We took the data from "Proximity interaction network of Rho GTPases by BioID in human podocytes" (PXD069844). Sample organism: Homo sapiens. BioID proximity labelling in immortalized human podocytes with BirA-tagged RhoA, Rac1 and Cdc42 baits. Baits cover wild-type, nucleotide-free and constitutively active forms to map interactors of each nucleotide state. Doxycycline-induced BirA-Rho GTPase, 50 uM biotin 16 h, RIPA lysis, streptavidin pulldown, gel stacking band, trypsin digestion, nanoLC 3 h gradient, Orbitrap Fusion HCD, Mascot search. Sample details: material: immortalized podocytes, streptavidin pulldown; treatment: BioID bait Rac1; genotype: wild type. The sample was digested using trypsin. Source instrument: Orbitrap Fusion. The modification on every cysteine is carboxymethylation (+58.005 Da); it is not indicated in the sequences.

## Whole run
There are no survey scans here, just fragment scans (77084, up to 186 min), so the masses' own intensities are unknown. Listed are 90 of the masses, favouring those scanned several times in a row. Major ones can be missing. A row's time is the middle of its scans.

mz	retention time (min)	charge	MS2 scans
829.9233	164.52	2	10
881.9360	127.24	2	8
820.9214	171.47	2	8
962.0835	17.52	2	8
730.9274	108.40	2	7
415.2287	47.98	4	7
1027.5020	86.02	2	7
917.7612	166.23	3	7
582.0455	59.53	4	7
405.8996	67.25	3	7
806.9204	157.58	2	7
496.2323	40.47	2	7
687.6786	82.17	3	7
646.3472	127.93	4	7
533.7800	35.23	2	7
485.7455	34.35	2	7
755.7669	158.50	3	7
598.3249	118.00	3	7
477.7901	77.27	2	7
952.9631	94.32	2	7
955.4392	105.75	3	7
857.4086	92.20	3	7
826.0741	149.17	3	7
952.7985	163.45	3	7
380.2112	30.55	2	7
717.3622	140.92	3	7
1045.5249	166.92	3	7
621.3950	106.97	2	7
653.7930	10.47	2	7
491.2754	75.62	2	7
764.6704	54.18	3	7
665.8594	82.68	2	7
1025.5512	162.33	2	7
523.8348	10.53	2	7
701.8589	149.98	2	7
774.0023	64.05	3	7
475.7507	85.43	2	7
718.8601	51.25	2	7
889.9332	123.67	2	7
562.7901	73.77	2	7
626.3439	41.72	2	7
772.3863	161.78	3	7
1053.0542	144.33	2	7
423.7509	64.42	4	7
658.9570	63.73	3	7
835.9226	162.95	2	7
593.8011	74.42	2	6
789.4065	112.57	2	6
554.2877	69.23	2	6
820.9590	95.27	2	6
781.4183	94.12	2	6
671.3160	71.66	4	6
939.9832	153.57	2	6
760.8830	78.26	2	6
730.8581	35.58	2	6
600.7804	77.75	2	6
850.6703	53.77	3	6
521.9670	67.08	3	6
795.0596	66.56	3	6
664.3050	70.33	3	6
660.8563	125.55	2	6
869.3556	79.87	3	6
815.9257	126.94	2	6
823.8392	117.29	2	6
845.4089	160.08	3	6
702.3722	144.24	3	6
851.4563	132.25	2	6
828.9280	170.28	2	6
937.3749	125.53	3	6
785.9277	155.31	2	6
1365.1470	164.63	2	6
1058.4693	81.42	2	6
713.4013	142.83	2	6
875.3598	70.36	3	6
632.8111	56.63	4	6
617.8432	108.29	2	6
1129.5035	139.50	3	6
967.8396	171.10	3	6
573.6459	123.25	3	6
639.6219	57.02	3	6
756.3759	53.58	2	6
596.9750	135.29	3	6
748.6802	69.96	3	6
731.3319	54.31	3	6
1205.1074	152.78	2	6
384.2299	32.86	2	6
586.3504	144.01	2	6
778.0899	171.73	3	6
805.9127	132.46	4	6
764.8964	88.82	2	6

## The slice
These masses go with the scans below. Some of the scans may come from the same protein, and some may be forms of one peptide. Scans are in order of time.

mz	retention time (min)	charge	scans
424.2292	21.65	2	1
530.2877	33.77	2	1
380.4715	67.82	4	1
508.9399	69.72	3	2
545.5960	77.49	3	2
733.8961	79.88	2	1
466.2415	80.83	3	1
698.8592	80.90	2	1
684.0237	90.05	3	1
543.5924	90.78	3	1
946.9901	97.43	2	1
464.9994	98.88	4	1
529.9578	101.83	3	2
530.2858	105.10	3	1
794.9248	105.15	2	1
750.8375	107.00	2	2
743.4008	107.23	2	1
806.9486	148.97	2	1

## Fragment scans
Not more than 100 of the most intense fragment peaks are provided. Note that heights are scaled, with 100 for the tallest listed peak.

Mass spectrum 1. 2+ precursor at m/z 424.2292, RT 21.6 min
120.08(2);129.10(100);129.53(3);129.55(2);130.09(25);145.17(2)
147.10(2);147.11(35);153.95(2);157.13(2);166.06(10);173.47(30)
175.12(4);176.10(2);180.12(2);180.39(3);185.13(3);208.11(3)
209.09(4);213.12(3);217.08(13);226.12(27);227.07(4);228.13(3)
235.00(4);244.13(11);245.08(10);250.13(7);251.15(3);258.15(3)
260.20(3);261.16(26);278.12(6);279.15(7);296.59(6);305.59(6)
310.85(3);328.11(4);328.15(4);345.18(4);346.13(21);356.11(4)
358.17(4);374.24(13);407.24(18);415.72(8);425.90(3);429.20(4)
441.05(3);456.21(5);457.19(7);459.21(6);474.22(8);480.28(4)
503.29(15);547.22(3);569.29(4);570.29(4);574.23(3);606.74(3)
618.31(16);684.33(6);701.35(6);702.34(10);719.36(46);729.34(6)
Annotated peaks: y1 +K at 147.11 | y2 +N at 261.16 | y3 +L at 374.24 | y4 +E at 503.29 | y5 +D at 618.31 | y6 +T at 719.36 | b3 +KTD at 345.18 | b4 +E at 474.22 | b6 +LN at 701.35 | y1-H2O at 129.10 | y1-NH3 at 130.09 | y2-NH3 at 244.13 | y6-NH3 at 702.34 | b2-NH3 at 213.12 | b3-NH3 at 328.15 | b4-H2O at 456.21 | b4-NH3 at 457.19 | b5-H2O at 569.29 | b5-NH3 at 570.29 | b6-NH3 at 684.33 | precursor-NH3²⁺ at 415.72 | internal TD at 217.08 | internal DE-H2O at 227.07 | internal DE at 245.08 | internal TDE at 346.13 | internal DEL at 358.17 | internal TDEL at 459.21
Proposed peptide: KTDELNK (confidence 99%)
Protein: Uveal autoantigen with coiled-coil domains and ankyrin repeats (UACA, Q9BZF9)

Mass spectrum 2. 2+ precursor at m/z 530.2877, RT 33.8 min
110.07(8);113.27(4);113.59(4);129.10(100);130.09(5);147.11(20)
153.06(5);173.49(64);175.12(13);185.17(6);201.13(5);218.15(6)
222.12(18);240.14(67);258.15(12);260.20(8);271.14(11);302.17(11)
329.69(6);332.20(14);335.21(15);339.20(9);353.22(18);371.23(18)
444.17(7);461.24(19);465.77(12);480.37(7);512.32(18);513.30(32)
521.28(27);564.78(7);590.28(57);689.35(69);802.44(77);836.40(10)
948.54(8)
Annotated peaks: y1 +K at 147.11 | y2 +A at 218.15 | y3 +N at 332.20 | y4 +E at 461.24 | y5 +E at 590.28 | y6 +V at 689.35 | y7 +L at 802.44 | y8²⁺ +K at 465.77 | b2 +EK at 258.15 | b3 +L at 371.23 | y1-H2O at 129.10 | y1-NH3 at 130.09 | y2-NH3 at 201.13 | b2-H2O at 240.14 | b3-H2O at 353.22 | precursor-H2O²⁺ at 521.28 | internal EENA at 444.17
Proposed peptide: EKLVEENAK (confidence 99%)
Protein: Uveal autoantigen with coiled-coil domains and ankyrin repeats (UACA, Q9BZF9)

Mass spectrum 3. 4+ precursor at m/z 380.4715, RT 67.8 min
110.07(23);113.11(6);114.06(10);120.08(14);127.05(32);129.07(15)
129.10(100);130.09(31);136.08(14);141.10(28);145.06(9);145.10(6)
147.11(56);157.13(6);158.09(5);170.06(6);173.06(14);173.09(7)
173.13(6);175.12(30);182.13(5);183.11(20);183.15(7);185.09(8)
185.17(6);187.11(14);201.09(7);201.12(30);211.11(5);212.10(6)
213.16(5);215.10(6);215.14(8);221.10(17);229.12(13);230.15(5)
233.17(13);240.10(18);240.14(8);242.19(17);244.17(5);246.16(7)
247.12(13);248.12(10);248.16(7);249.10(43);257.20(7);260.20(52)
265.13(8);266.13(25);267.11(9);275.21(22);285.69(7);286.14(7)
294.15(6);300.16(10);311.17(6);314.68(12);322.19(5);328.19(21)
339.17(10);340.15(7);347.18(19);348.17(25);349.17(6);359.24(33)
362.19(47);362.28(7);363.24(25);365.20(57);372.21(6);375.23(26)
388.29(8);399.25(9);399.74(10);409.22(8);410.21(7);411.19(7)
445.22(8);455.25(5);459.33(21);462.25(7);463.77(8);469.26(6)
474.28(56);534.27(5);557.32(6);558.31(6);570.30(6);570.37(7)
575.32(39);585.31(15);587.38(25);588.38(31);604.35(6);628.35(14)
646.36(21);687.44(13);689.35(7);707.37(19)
Annotated peaks: y1 +K at 147.11 | y2 +K at 275.21 | y3 +L at 388.29 | y4 +A at 459.33 | y5 +E at 588.38 | y6 +V at 687.44 | b2 +QH at 266.13 | b3 +V at 365.20 | b4 +P at 462.25 | y1-H2O at 129.10 | y1-NH3 at 130.09 | y2-H2O at 257.20 | y5-H2O²⁺ at 285.69 | y7-H2O²⁺ at 399.25 | y7-NH3²⁺ at 399.74 | y8-H2O²⁺ at 463.77 | b2-H2O at 248.12 | b2-NH3 at 249.10 | b3-H2O at 347.18 | b3-NH3 at 348.17 | b4-NH3 at 445.22 | b5-NH3 at 558.31 | internal VEA at 300.16 | Imm-H at 110.07
Proposed peptide: QHVPLEQVEALKK (confidence 99%)
Protein: Uveal autoantigen with coiled-coil domains and ankyrin repeats (UACA, Q9BZF9)

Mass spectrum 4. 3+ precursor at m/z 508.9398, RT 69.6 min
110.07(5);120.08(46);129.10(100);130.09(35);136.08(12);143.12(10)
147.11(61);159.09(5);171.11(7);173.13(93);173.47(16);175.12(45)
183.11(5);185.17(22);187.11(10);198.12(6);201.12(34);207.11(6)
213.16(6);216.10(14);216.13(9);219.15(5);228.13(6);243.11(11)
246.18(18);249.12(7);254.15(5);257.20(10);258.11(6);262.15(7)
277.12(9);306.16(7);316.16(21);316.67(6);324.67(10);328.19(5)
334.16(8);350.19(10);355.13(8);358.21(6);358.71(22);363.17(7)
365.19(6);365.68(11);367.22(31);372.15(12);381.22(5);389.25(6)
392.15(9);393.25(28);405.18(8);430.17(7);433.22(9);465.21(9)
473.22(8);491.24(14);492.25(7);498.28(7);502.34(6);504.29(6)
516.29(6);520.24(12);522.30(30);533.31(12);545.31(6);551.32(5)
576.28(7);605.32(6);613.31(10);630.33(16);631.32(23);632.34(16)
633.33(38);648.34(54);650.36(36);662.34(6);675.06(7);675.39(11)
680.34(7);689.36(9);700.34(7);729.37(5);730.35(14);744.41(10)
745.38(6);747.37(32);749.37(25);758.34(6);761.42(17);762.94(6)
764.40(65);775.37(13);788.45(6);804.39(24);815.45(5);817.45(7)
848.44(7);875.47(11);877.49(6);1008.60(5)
Annotated peaks: y1 +K at 147.11 | y2 +V at 246.18 | y3 +F at 393.25 | y4 +E at 522.30 | y5 +Q at 650.36 | y6 +N at 764.40 | y7 +I at 877.49 | b2 +KK at 257.20 | b2²⁺ at 129.10 | b4 +FE at 533.31 | b5 +D at 648.34 | b5²⁺ at 324.67 | b6 +I at 761.42 | b6²⁺ at 381.22 | b7 +N at 875.47 | y1-NH3 at 130.09 | y4-H2O at 504.29 | y5-H2O at 632.34 | y5-NH3 at 633.33 | y5-H2O²⁺ at 316.67 | y6-NH3 at 747.37 | b4-NH3 at 516.29 | b5-H2O at 630.33 | b5-NH3 at 631.32 | b5-NH3²⁺ at 316.16 | b6-NH3 at 744.41 | internal IN at 228.13 | internal NQ at 243.11 | internal FE-CO at 249.12 | internal QE at 258.11 | internal FE at 277.12 | internal NQE at 372.15 | internal FED at 392.15 | internal QEF at 405.18 | Imm-F at 120.08
Proposed peptide: KKFEDINQEFVK (confidence 99%)
Protein: Uveal autoantigen with coiled-coil domains and ankyrin repeats (UACA, Q9BZF9)

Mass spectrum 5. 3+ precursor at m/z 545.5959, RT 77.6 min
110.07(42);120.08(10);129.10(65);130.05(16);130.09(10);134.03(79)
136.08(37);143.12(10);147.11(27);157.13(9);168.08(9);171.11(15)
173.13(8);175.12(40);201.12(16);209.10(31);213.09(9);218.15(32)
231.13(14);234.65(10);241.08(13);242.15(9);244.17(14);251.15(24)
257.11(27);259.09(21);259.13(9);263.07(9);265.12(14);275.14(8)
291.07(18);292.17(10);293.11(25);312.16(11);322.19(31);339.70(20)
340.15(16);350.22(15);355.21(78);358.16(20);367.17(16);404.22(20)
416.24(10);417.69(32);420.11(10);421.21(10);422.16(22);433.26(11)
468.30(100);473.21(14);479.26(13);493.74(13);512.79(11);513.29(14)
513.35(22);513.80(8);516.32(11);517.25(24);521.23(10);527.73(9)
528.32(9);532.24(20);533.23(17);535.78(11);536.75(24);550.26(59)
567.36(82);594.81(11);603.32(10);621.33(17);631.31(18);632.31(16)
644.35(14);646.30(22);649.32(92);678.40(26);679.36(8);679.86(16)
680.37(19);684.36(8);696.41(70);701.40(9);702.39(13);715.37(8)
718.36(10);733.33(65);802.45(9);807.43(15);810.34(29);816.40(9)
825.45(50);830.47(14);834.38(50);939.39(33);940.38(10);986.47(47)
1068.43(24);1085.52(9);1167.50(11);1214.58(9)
Annotated peaks: y1 +K at 147.11 | y2 +A at 218.15 | y3 +H at 355.21 | y4 +L at 468.30 | y4²⁺ at 234.65 | y5 +V at 567.36 | y6 +E at 696.41 | y7 +E at 825.45 | y8 +C at 986.47 | y8²⁺ at 493.74 | y10 +EV at 1214.58 | b2 +KY at 292.17 | b3 +E at 421.21 | b4 +E at 550.26 | b5 +V at 649.32 | b6 +C at 810.34 | b7 +E at 939.39 | b8 +E at 1068.43 | b9 +V at 1167.50 | y1-H2O at 129.10 | y1-NH3 at 130.09 | y2-NH3 at 201.12 | y6-H2O at 678.40 | y6-H2O²⁺ at 339.70 | y7-H2O at 807.43 | y7-H2O²⁺ at 404.22 | b2-NH3 at 275.14 | b4-H2O at 532.24 | b4-NH3 at 533.23 | b5-H2O at 631.31 | a5 at 621.33 | internal HA at 209.10 | internal EE-H2O at 241.08 | internal LH at 251.15 | internal EE at 259.09 | internal CE-CO at 263.07 | internal YE-CO at 265.12 | internal CE at 291.07 | internal YE at 293.11 | internal LHA at 322.19 | internal EEV-H2O at 340.15 | internal VLH at 350.22 | internal EEV at 358.16 | internal CEE at 420.11 | internal YEE at 422.16 | internal EVLH at 479.26 | Imm-H at 110.07 | Imm-Y at 136.08
Proposed peptide: KYEEVCEEVLHAK (confidence 99%)
Protein: Uveal autoantigen with coiled-coil domains and ankyrin repeats (UACA, Q9BZF9)

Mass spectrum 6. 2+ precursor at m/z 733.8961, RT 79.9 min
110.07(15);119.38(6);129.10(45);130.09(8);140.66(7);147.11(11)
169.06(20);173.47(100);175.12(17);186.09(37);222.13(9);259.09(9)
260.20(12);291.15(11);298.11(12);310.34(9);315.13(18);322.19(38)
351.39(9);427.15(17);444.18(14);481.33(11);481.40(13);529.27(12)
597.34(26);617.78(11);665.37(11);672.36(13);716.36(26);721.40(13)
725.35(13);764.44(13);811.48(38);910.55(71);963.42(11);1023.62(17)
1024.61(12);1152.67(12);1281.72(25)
Annotated peaks: y1 +K at 147.11 | y2 +I at 260.20 | y5 +HAE at 597.34 | y7 +TL at 811.48 | y8 +V at 910.55 | y9 +I at 1023.62 | y10 +E at 1152.67 | y11 +E at 1281.72 | b2 +GQ at 186.09 | b3 +E at 315.13 | b4 +E at 444.18 | y1-H2O at 129.10 | y1-NH3 at 130.09 | b2-NH3 at 169.06 | b3-NH3 at 298.11 | b4-NH3 at 427.15 | internal EE at 259.09 | internal LHA at 322.19 | Imm-H at 110.07
Proposed peptide: GQEEIVTLHAEIK (confidence 99%)
Protein: Uveal autoantigen with coiled-coil domains and ankyrin repeats (UACA, Q9BZF9)

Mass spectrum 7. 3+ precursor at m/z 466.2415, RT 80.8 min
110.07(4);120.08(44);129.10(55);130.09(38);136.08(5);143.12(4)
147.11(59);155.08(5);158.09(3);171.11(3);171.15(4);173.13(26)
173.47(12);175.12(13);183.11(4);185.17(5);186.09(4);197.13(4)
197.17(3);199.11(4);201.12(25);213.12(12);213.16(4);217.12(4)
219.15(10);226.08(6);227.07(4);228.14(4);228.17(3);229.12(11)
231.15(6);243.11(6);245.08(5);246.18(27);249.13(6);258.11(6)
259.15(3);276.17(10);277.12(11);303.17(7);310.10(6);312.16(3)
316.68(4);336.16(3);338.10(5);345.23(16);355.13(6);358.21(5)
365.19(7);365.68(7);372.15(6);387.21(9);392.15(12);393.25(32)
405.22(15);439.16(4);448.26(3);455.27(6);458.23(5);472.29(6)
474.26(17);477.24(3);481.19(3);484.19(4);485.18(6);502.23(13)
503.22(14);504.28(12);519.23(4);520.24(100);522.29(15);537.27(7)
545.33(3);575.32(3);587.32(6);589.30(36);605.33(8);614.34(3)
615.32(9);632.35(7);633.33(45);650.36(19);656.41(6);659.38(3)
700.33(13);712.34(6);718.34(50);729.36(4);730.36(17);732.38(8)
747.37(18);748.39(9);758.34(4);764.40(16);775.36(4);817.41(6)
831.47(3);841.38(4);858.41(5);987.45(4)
Compared with scan 4, the neutral mass is about 128.09 Da lighter. Shared peaks include that scan's y1, y2, y3, y4, y5 and y6. Shifted by that mass: that scan's b4 to 405.22 (b3 here), b5 to 520.24 (b4 here), b6 to 633.33 (b5 here), b7 to 747.37 (b6 here).
Annotated peaks: y1 +K at 147.11 | y2 +V at 246.18 | y3 +F at 393.25 | y3²⁺ at 197.13 | y4 +E at 522.29 | y5 +Q at 650.36 | y6 +N at 764.40 | b2 +KF at 276.17 | b3 +E at 405.22 | b4 +D at 520.24 | b5 +I at 633.33 | b6 +N at 747.37 | y1-H2O at 129.10 | y1-NH3 at 130.09 | y2-H2O at 228.17 | y4-H2O at 504.28 | y5-H2O at 632.35 | y5-H2O²⁺ at 316.68 | b2-NH3 at 259.15 | b3-H2O at 387.21 | b4-H2O at 502.23 | b5-H2O at 615.32 | b6-H2O at 729.36 | b6-H2O²⁺ at 365.19 | b6-NH3²⁺ at 365.68 | b7-NH3 at 858.41 | b8-NH3 at 987.45 | a5 at 605.33 | internal DI-CO at 201.12 | internal ED-H2O at 227.07 | internal IN at 228.14 | internal DI at 229.12 | internal NQ at 243.11 | internal ED at 245.08 | internal FE-CO at 249.13 | internal QE at 258.11 | internal FE at 277.12 | internal NQE at 372.15 | internal FED at 392.15 | Imm-F at 120.08
Proposed peptide: KFEDINQEFVK (confidence 99%)
Protein: Uveal autoantigen with coiled-coil domains and ankyrin repeats (UACA, Q9BZF9)

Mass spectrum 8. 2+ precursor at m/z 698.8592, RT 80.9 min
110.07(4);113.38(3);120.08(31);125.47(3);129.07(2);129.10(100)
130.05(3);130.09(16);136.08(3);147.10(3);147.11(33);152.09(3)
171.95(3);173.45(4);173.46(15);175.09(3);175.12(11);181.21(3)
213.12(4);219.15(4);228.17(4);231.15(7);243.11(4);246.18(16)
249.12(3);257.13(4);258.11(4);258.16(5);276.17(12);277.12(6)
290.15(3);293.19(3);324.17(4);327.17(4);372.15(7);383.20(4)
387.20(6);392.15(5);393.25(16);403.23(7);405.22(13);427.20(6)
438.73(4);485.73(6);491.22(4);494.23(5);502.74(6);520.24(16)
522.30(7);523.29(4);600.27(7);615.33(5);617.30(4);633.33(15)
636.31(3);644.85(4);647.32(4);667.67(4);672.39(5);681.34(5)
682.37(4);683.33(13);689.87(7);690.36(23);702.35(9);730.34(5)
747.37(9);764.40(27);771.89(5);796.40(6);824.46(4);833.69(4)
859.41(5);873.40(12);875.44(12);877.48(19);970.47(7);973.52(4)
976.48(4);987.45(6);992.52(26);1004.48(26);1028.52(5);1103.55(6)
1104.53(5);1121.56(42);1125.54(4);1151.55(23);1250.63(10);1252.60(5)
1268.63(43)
Same neutral mass as scan 7, in a different charge state and at about the same time. Shared peaks include that scan's b4, b5, b6, y1, y2, y3, y4 and y6.
Annotated peaks: y1 +K at 147.11 | y2 +V at 246.18 | y3 +F at 393.25 | y4 +E at 522.30 | y6 +NQ at 764.40 | y7 +I at 877.48 | y8 +D at 992.52 | y9 +E at 1121.56 | y10 +F at 1268.63 | b2 +KF at 276.17 | b3 +E at 405.22 | b4 +D at 520.24 | b5 +I at 633.33 | b6 +N at 747.37 | b7 +Q at 875.44 | b8 +E at 1004.48 | b8²⁺ at 502.74 | b9 +F at 1151.55 | b10 +V at 1250.63 | y1-H2O at 129.10 | y1-NH3 at 130.09 | y2-H2O at 228.17 | y9-H2O at 1103.55 | y9-NH3 at 1104.53 | b2-H2O at 258.16 | b3-H2O at 387.20 | b5-H2O at 615.33 | b6-NH3 at 730.34 | b8-NH3 at 987.45 | b8-NH3²⁺ at 494.23 | b10-NH3²⁺ at 617.30 | a8 at 976.48 | precursor-H2O²⁺ at 689.87 | precursor-NH3²⁺ at 690.36 | internal NQ at 243.11 | internal FE-CO at 249.12 | internal QE at 258.11 | internal FE at 277.12 | internal NQE at 372.15 | internal FED at 392.15 | Imm-F at 120.08
Proposed peptide: KFEDINQEFVK (confidence 99%)
Protein: Uveal autoantigen with coiled-coil domains and ankyrin repeats (UACA, Q9BZF9)

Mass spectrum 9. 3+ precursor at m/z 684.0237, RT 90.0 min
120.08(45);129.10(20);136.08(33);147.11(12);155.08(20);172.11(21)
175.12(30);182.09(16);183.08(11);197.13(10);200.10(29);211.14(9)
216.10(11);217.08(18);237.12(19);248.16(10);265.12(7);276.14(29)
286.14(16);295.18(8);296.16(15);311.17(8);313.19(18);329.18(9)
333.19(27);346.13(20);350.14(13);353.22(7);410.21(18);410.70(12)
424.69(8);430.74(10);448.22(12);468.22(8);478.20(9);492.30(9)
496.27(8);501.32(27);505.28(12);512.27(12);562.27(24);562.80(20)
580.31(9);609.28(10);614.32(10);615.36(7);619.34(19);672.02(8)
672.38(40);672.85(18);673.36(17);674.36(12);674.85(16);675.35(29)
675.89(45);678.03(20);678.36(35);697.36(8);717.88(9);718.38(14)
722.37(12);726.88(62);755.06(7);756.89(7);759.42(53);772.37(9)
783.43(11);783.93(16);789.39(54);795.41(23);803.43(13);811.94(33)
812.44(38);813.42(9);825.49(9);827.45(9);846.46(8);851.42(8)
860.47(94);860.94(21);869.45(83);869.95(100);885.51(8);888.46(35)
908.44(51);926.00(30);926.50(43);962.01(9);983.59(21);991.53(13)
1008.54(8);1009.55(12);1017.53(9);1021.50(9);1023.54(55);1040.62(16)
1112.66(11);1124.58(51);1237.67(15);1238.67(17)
Annotated peaks: y1 +R at 175.12 | y4 +PTK at 501.32 | y5 +N at 615.36 | y6 +G at 672.38 | y7 +S at 759.42 | y8 +T at 860.47 | y8²⁺ at 430.74 | y9 +Y at 1023.54 | y9²⁺ at 512.27 | y10 +T at 1124.58 | y10²⁺ at 562.80 | y11 +L at 1237.67 | y11²⁺ at 619.34 | y13²⁺ +SQ at 726.88 | y14²⁺ +L at 783.43 | y15²⁺ +G at 811.94 | y16²⁺ +N(+0.98) at 869.45 | y17²⁺ +L at 926.00 | b2 +QA at 200.10 | b3 +L at 313.19 | b8 at 813.42 | b9 +L at 926.50 | y12-H2O²⁺ at 674.36 | y12-NH3²⁺ at 674.85 | y13-H2O²⁺ at 717.88 | y13-NH3²⁺ at 718.38 | y15-NH3²⁺ at 803.43 | y16-NH3²⁺ at 860.94 | b2-H2O at 182.09 | b2-NH3 at 183.08 | b3-H2O at 295.18 | b3-NH3 at 296.16 | b4-H2O at 410.21 | b5-NH3 at 468.22 | b6-H2O at 580.31 | b8-H2O at 795.41 | b10-H2O at 1009.55 | a2 at 172.11 | precursor-H2O³⁺ at 678.03 | precursor-NH3³⁺ at 678.36 | internal SQ at 216.10 | internal TY-CO at 237.12 | internal TY at 265.12 | internal LN(+0.98)G at 286.14 | internal LSQ-H2O at 311.17 | internal LSQ at 329.18 | Imm-Y at 136.08 | y14²⁺ isotope at 783.93 | y15²⁺ isotope at 812.44 | y16²⁺ isotope at 869.95 | y11 isotope at 1238.67
Proposed peptide: QALN(+0.98)GLSQLTYTSGNPTKR (confidence 98%)
Protein: Uveal autoantigen with coiled-coil domains and ankyrin repeats (UACA, Q9BZF9)

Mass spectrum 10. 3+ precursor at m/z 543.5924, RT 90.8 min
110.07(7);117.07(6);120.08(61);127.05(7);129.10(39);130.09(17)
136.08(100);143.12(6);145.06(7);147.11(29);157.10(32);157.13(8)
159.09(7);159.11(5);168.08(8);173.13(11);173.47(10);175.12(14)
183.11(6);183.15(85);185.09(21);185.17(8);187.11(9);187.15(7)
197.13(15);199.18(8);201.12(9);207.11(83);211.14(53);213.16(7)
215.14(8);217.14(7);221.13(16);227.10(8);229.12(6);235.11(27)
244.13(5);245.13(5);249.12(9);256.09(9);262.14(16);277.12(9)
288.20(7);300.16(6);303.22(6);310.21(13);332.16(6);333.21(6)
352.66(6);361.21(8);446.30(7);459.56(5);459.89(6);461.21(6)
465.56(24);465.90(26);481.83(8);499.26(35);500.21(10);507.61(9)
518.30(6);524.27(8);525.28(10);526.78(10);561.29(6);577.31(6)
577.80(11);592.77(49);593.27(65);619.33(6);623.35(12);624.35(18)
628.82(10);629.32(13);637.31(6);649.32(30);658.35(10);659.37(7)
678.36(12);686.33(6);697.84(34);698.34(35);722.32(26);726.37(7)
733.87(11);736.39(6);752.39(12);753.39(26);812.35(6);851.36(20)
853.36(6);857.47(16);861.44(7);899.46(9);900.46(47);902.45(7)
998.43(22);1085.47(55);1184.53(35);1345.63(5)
Annotated peaks: y1 +K at 147.11 | y2 +R at 303.22 | y4 +CE at 593.27 | y5 +E at 722.32 | y6 +E at 851.36 | y7 +F at 998.43 | y8 +S at 1085.47 | y9 +V at 1184.53 | y9²⁺ at 592.77 | y10²⁺ +I at 649.32 | y11²⁺ +P at 697.84 | y11³⁺ at 465.56 | b2 +YA at 235.11 | b3 +P at 332.16 | y1-H2O at 129.10 | y1-NH3 at 130.09 | y5-H2O²⁺ at 352.66 | a2 at 207.11 | internal PIV at 310.21 | Imm-F at 120.08 | Imm-Y at 136.08 | y11³⁺ isotope at 465.90 | y11²⁺ isotope at 698.34
Proposed peptide: YAPIVSFEECERK (confidence 99%)
Protein: Uveal autoantigen with coiled-coil domains and ankyrin repeats (UACA, Q9BZF9)
Likely also present: SPFEVYVDK [z=2] - b2 at 185.09 | y2 at 262.14 | y3 at 361.21 | b4 at 461.21 | y4 at 524.27 | y5 at 623.35 | y6 at 752.39 | y7 at 899.46

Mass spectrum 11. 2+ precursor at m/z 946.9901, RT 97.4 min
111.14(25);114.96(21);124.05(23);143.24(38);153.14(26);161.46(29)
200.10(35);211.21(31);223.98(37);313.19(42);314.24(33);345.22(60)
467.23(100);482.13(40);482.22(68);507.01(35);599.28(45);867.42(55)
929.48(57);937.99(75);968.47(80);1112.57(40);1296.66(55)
Annotated peaks: y3 +PTK at 345.22 | y8 at 867.42 | y9 +T at 968.47 | y12 +SQL at 1296.66 | b2 +QA at 200.10 | b3 +L at 313.19 | b5-NH3 at 467.23 | precursor-H2O²⁺ at 937.99
Proposed peptide: QALNGLSQLTYTSGNPTK (confidence 90%)
Protein: Uveal autoantigen with coiled-coil domains and ankyrin repeats (UACA, Q9BZF9)

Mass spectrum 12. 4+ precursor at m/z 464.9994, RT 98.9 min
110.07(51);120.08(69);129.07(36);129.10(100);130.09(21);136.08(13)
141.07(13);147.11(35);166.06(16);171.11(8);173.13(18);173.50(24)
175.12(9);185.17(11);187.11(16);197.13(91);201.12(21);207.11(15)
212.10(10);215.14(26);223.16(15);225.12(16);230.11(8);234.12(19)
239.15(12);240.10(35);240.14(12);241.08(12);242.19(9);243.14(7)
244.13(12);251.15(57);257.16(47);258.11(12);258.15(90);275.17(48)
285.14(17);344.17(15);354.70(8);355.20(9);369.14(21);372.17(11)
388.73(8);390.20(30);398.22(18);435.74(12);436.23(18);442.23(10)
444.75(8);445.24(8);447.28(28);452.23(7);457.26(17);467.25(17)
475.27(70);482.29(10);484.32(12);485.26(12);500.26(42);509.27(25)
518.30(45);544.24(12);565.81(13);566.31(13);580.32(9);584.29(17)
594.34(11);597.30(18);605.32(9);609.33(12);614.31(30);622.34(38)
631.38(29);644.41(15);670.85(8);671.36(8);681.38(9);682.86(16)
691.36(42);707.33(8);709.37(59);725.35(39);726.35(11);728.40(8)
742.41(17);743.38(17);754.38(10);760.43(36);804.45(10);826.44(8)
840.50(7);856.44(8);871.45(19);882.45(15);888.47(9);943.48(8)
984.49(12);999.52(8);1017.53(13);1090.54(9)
Annotated peaks: y1 +K at 147.11 | y2 +Q at 275.17 | y3 +D at 390.20 | y4 +K at 518.30 | y5 +I at 631.38 | y6 +E at 760.43 | y7²⁺ +Q at 444.75 | y8 +E at 1017.53 | y8²⁺ at 509.27 | y9²⁺ +I at 565.81 | y10²⁺ +S at 609.33 | y11²⁺ +F at 682.86 | b2 +EL at 243.14 | b8²⁺ at 485.26 | y1-H2O at 129.10 | y1-NH3 at 130.09 | y2-H2O at 257.16 | y2-NH3 at 258.15 | y6-H2O at 742.41 | y7-NH3 at 871.45 | y7-H2O²⁺ at 435.74 | y7-NH3²⁺ at 436.23 | y8-H2O at 999.52 | y8-H2O²⁺ at 500.26 | b2-H2O at 225.12 | b4-H2O at 475.27 | b5-H2O at 622.34 | b6-H2O at 709.37 | a2 at 215.14 | internal SI-CO at 173.13 | internal SI at 201.12 | internal LH-CO at 223.16 | internal IK at 242.19 | internal KD at 244.13 | internal LH at 251.15 | internal HF at 285.14 | internal HFS at 372.17 | internal LHF at 398.22 | Imm-H at 110.07 | Imm-F at 120.08 | y7²⁺ isotope at 445.24 | y9²⁺ isotope at 566.31
Proposed peptide: ELLHFSIEQEIKDQK (confidence 99%)
Protein: Uveal autoantigen with coiled-coil domains and ankyrin repeats (UACA, Q9BZF9)

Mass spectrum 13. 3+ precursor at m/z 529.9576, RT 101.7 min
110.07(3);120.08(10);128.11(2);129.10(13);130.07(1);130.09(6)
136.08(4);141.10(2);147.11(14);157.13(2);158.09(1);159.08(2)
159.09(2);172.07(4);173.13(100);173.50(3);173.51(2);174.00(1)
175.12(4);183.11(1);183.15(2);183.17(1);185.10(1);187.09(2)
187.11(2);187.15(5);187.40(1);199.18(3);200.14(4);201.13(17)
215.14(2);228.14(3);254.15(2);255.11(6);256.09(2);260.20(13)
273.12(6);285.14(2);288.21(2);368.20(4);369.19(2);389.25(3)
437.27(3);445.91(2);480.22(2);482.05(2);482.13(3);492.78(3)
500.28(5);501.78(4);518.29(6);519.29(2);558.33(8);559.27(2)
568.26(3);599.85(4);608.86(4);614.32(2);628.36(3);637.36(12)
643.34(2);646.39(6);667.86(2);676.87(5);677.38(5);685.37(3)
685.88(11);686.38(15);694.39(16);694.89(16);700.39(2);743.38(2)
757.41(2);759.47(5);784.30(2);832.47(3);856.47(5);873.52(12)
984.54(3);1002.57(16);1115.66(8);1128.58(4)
Annotated peaks: y1 +K at 147.11 | y2 +L at 260.20 | y3 +E at 389.25 | y4 +E at 518.29 | y5 +K at 646.39 | y6 +L at 759.47 | y7 +N at 873.52 | y7²⁺ at 437.27 | y8 +E at 1002.57 | y8²⁺ at 501.78 | y9 +I at 1115.66 | y9²⁺ at 558.33 | y10²⁺ +T at 608.86 | y11²⁺ +G at 637.36 | y12²⁺ +N at 694.39 | b2 +SL at 201.13 | y1-H2O at 129.10 | y1-NH3 at 130.09 | y4-H2O at 500.28 | y8-H2O at 984.54 | y8-H2O²⁺ at 492.78 | y10-H2O²⁺ at 599.85 | y11-H2O²⁺ at 628.36 | y12-H2O²⁺ at 685.37 | y12-NH3²⁺ at 685.88 | b2-H2O at 183.11 | a2 at 173.13 | internal GT at 159.08 | internal NG at 172.07 | internal LN-CO at 200.14 | internal TI at 215.14 | internal LN at 228.14 | internal NGT-H2O at 255.11 | internal NGT at 273.12 | y12-NH3²⁺ isotope at 686.38 | y12²⁺ isotope at 694.89
Proposed peptide: SLNGTIENLKEELK (confidence 99%)
Protein: Uveal autoantigen with coiled-coil domains and ankyrin repeats (UACA, Q9BZF9)

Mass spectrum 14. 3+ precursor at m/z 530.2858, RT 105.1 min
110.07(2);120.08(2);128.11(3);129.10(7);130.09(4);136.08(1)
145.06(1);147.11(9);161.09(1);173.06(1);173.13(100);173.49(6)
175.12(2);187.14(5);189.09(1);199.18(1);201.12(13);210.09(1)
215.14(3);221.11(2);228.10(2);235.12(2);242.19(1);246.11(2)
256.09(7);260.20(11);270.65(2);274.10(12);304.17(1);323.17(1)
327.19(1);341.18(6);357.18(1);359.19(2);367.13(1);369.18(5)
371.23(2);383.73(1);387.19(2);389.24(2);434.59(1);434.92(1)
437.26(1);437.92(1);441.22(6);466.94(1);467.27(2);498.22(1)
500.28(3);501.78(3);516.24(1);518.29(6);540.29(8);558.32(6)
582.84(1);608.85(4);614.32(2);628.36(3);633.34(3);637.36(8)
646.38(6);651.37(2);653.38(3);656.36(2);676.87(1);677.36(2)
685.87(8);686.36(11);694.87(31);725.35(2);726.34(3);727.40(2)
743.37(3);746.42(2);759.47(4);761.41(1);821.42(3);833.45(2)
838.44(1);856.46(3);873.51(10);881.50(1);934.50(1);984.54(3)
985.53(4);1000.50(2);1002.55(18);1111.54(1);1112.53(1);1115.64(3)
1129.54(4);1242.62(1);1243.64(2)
Against scan 13, the neutral mass is about 0.98 Da heavier. Recurring here: that scan's y7, y7²⁺, y8, y8²⁺, y9, y9²⁺, y10²⁺ and y11²⁺. Shifted by that mass, divided by the ion's charge: that scan's y12²⁺ to 694.87.
Annotated peaks: y1 +K at 147.11 | y2 +L at 260.20 | y3 +E at 389.24 | y4 +E at 518.29 | y5 +K at 646.38 | y6 +L at 759.47 | y7 +N at 873.51 | y7²⁺ at 437.26 | y8 +E at 1002.55 | y8²⁺ at 501.78 | y9 +I at 1115.64 | y9²⁺ at 558.32 | y10²⁺ +T at 608.85 | y11²⁺ +G at 637.36 | y12²⁺ +N(+0.98) at 694.87 | b2 +SL at 201.12 | y1-H2O at 129.10 | y1-NH3 at 130.09 | y2-H2O at 242.19 | y3-H2O at 371.23 | y4-H2O at 500.28 | y8-H2O at 984.54 | y8-NH3 at 985.53 | y11-H2O²⁺ at 628.36 | y12-H2O²⁺ at 685.87 | y12-NH3²⁺ at 686.36 | a2 at 173.13 | internal N(+0.98)G-CO at 145.06 | internal N(+0.98)G at 173.06 | internal TI-CO at 187.14 | internal TI at 215.14 | internal N(+0.98)GT-H2O at 256.09 | internal N(+0.98)GT at 274.10 | internal IEN at 357.18 | internal KEE-H2O at 369.18 | internal KEE at 387.19
Proposed peptide: SLN(+0.98)GTIENLKEELK (confidence 99%)
Protein: Uveal autoantigen with coiled-coil domains and ankyrin repeats (UACA, Q9BZF9)

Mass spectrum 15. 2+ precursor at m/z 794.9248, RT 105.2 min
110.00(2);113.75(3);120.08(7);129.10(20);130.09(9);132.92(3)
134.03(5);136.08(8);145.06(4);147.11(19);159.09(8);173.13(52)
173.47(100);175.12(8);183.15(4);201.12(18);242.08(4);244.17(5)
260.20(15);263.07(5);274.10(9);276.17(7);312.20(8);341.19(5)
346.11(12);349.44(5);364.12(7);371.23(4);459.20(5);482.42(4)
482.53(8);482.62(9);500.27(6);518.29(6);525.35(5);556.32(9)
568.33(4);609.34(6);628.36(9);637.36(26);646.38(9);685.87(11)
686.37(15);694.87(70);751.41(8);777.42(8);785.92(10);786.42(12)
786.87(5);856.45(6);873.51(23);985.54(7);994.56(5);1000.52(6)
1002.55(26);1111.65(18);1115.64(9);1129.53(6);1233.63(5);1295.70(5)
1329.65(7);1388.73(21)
The same neutral mass as scan 14, at another charge and at about the same time. Shared peaks include that scan's y2, y4, y5, y7, y8, y9, y11²⁺ and y12²⁺.
Annotated peaks: y1 +K at 147.11 | y2 +L at 260.20 | y4 +EE at 518.29 | y5 +K at 646.38 | y7 +NL at 873.51 | y8 +E at 1002.55 | y9 +I at 1115.64 | y11²⁺ +GT at 637.36 | y12 +N(+0.98) at 1388.73 | y12²⁺ at 694.87 | y13²⁺ +L at 751.41 | b2 +SL at 201.12 | b12 at 1329.65 | y1-H2O at 129.10 | y1-NH3 at 130.09 | y3-H2O at 371.23 | y4-H2O at 500.27 | y8-NH3 at 985.54 | y11-H2O²⁺ at 628.36 | y12-H2O²⁺ at 685.87 | y12-NH3²⁺ at 686.37 | a2 at 173.13 | precursor-H2O²⁺ at 785.92 | precursor-NH3²⁺ at 786.42 | internal N(+0.98)GT at 274.10
Proposed peptide: SLN(+0.98)GTIENLKEELK (confidence 99%)
Protein: Uveal autoantigen with coiled-coil domains and ankyrin repeats (UACA, Q9BZF9)

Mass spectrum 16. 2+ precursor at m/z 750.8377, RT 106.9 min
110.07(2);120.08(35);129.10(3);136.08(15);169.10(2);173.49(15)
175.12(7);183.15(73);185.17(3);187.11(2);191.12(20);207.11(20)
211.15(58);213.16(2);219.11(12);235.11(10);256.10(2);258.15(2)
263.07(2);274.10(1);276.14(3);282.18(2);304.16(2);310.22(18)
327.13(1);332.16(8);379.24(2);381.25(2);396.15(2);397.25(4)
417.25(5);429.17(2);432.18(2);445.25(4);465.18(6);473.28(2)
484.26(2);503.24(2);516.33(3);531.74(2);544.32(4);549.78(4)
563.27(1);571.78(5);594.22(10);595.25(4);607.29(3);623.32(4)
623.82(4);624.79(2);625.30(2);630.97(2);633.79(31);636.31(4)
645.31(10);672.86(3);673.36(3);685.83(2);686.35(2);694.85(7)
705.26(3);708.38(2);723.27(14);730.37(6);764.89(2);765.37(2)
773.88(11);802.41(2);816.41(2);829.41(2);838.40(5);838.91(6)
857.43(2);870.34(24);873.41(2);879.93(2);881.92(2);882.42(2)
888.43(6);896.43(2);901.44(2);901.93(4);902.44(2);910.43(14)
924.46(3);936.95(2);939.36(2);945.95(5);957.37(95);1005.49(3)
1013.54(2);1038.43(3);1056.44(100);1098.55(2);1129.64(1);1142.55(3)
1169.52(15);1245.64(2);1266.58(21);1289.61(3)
Relative to scan 10, the neutral mass is about 128.09 Da lighter. Shared peaks include scan 10's b2 and b3. Moved by the same mass: that scan's y2 to 175.12 (y1 here), y4 to 465.18 (y3 here), y5 to 594.22 (y4 here), y6 to 723.27 (y5 here), y7 to 870.34 (y6 here).
Annotated peaks: y1 +R at 175.12 | y2 +E at 304.16 | y3 +C at 465.18 | y4 +E at 594.22 | y5 +E at 723.27 | y6 +F at 870.34 | y7 +S at 957.37 | y8 +V at 1056.44 | y9 +I at 1169.52 | y10 +P at 1266.58 | y10²⁺ at 633.79 | b2 +YA at 235.11 | b3 +P at 332.16 | b4 +I at 445.25 | b5 +V at 544.32 | y5-H2O at 705.26 | y7-H2O at 939.36 | y8-H2O at 1038.43 | y10-H2O²⁺ at 624.79 | a2 at 207.11 | a4 at 417.25 | a5 at 516.33 | internal AP at 169.10 | internal PI-CO at 183.15 | internal IV-CO at 185.17 | internal VS at 187.11 | internal PI at 211.15 | internal IV at 213.16 | internal API at 282.18 | internal PIV at 310.22 | internal APIV at 381.25 | internal PIVS at 397.25 | internal PIVSFE at 673.36 | Imm-F at 120.08 | Imm-Y at 136.08 | y10-H2O²⁺ isotope at 625.30
Proposed peptide: YAPIVSFEECER (confidence 99%)
Protein: Uveal autoantigen with coiled-coil domains and ankyrin repeats (UACA, Q9BZF9)

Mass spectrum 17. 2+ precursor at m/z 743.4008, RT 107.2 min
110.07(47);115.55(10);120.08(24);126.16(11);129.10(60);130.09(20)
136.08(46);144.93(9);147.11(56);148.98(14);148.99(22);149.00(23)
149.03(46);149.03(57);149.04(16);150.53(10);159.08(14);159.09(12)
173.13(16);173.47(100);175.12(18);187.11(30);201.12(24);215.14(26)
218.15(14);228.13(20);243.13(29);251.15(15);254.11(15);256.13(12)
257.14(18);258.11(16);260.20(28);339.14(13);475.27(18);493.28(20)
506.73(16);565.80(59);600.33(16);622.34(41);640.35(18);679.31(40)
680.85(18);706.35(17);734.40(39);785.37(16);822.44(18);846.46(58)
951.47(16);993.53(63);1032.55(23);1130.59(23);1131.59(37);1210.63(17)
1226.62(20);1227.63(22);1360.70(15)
Against scan 12, this peptide measures about 371.18 Da lighter. The peaks in common include that scan's b2 and y1. Moved by the same mass: scan 12's y5 to 260.20 (y2 here).
Annotated peaks: y1 +K at 147.11 | y2 +I at 260.20 | y7 at 846.46 | y8 +F at 993.53 | y9 +H at 1130.59 | y9²⁺ at 565.80 | y10²⁺ +L at 622.34 | b2 +EL at 243.13 | b4 +LH at 493.28 | b5 +F at 640.35 | b10 at 1226.62 | y1-H2O at 129.10 | y1-NH3 at 130.09 | b4-H2O at 475.27 | a2 at 215.14 | precursor-H2O²⁺ at 734.40 | Imm-H at 110.07 | Imm-F at 120.08
Proposed peptide: ELLHFSIEQEIK (confidence 99%)
Protein: Uveal autoantigen with coiled-coil domains and ankyrin repeats (UACA, Q9BZF9)

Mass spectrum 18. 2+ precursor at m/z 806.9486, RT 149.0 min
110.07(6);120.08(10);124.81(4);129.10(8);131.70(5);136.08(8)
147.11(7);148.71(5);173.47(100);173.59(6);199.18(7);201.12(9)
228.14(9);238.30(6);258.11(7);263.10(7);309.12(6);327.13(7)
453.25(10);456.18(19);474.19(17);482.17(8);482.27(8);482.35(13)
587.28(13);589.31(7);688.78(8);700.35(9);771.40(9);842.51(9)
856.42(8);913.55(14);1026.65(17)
Annotated peaks: y1 +K at 147.11 | y7 at 842.51 | y8 +A at 913.55 | y9 +L at 1026.65 | b2 +(+27.99)-QT at 258.11 | b4 +SE at 474.19 | b5 +I at 587.28 | b6 +L at 700.35 | b7 +A at 771.40 | y1-H2O at 129.10 | b3-H2O at 327.13 | b4-H2O at 456.18
Proposed peptide: (+27.99)-QTSEILAVQNLLQK (confidence 40%)
Protein: Uveal autoantigen with coiled-coil domains and ankyrin repeats (UACA, Q9BZF9), if the peptide is right

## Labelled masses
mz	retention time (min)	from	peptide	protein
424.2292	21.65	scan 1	KTDELNK	UACA
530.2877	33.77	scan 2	EKLVEENAK	UACA
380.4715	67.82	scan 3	QHVPLEQVEALKK	UACA
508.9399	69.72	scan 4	KKFEDINQEFVK	UACA
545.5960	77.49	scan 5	KYEEVCEEVLHAK	UACA
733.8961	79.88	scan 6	GQEEIVTLHAEIK	UACA
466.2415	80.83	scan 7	KFEDINQEFVK	UACA
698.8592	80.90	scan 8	KFEDINQEFVK	UACA
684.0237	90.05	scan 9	QALN(+0.98)GLSQLTYTSGNPTKR	UACA
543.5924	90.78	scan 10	YAPIVSFEECERK	UACA
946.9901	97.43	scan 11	QALNGLSQLTYTSGNPTK	UACA
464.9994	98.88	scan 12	ELLHFSIEQEIKDQK	UACA
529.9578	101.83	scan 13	SLNGTIENLKEELK	UACA
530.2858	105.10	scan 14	SLN(+0.98)GTIENLKEELK	UACA
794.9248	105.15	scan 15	SLN(+0.98)GTIENLKEELK	UACA
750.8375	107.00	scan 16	YAPIVSFEECER	UACA
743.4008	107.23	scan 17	ELLHFSIEQEIK	UACA
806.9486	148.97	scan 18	(+27.99)-QTSEILAVQNLLQK (only a guess)	UACA, if the peptide is right

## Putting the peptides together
- Scans 1, 2, 3, 4, 5, 6, 7, 8, 9, 10, 11, 12, 13, 14, 15, 16 and 17: 14 peptides of Uveal autoantigen with coiled-coil domains and ankyrin repeats (UACA, Q9BZF9). These scans cover residues 888-899, 956-968, 985-997, 1064-1070, 1087-1095, 1110-1136, 1253-1265, 1276-1290 and 1333-1351 of its 1416 residues. Scan 18 may belong here too.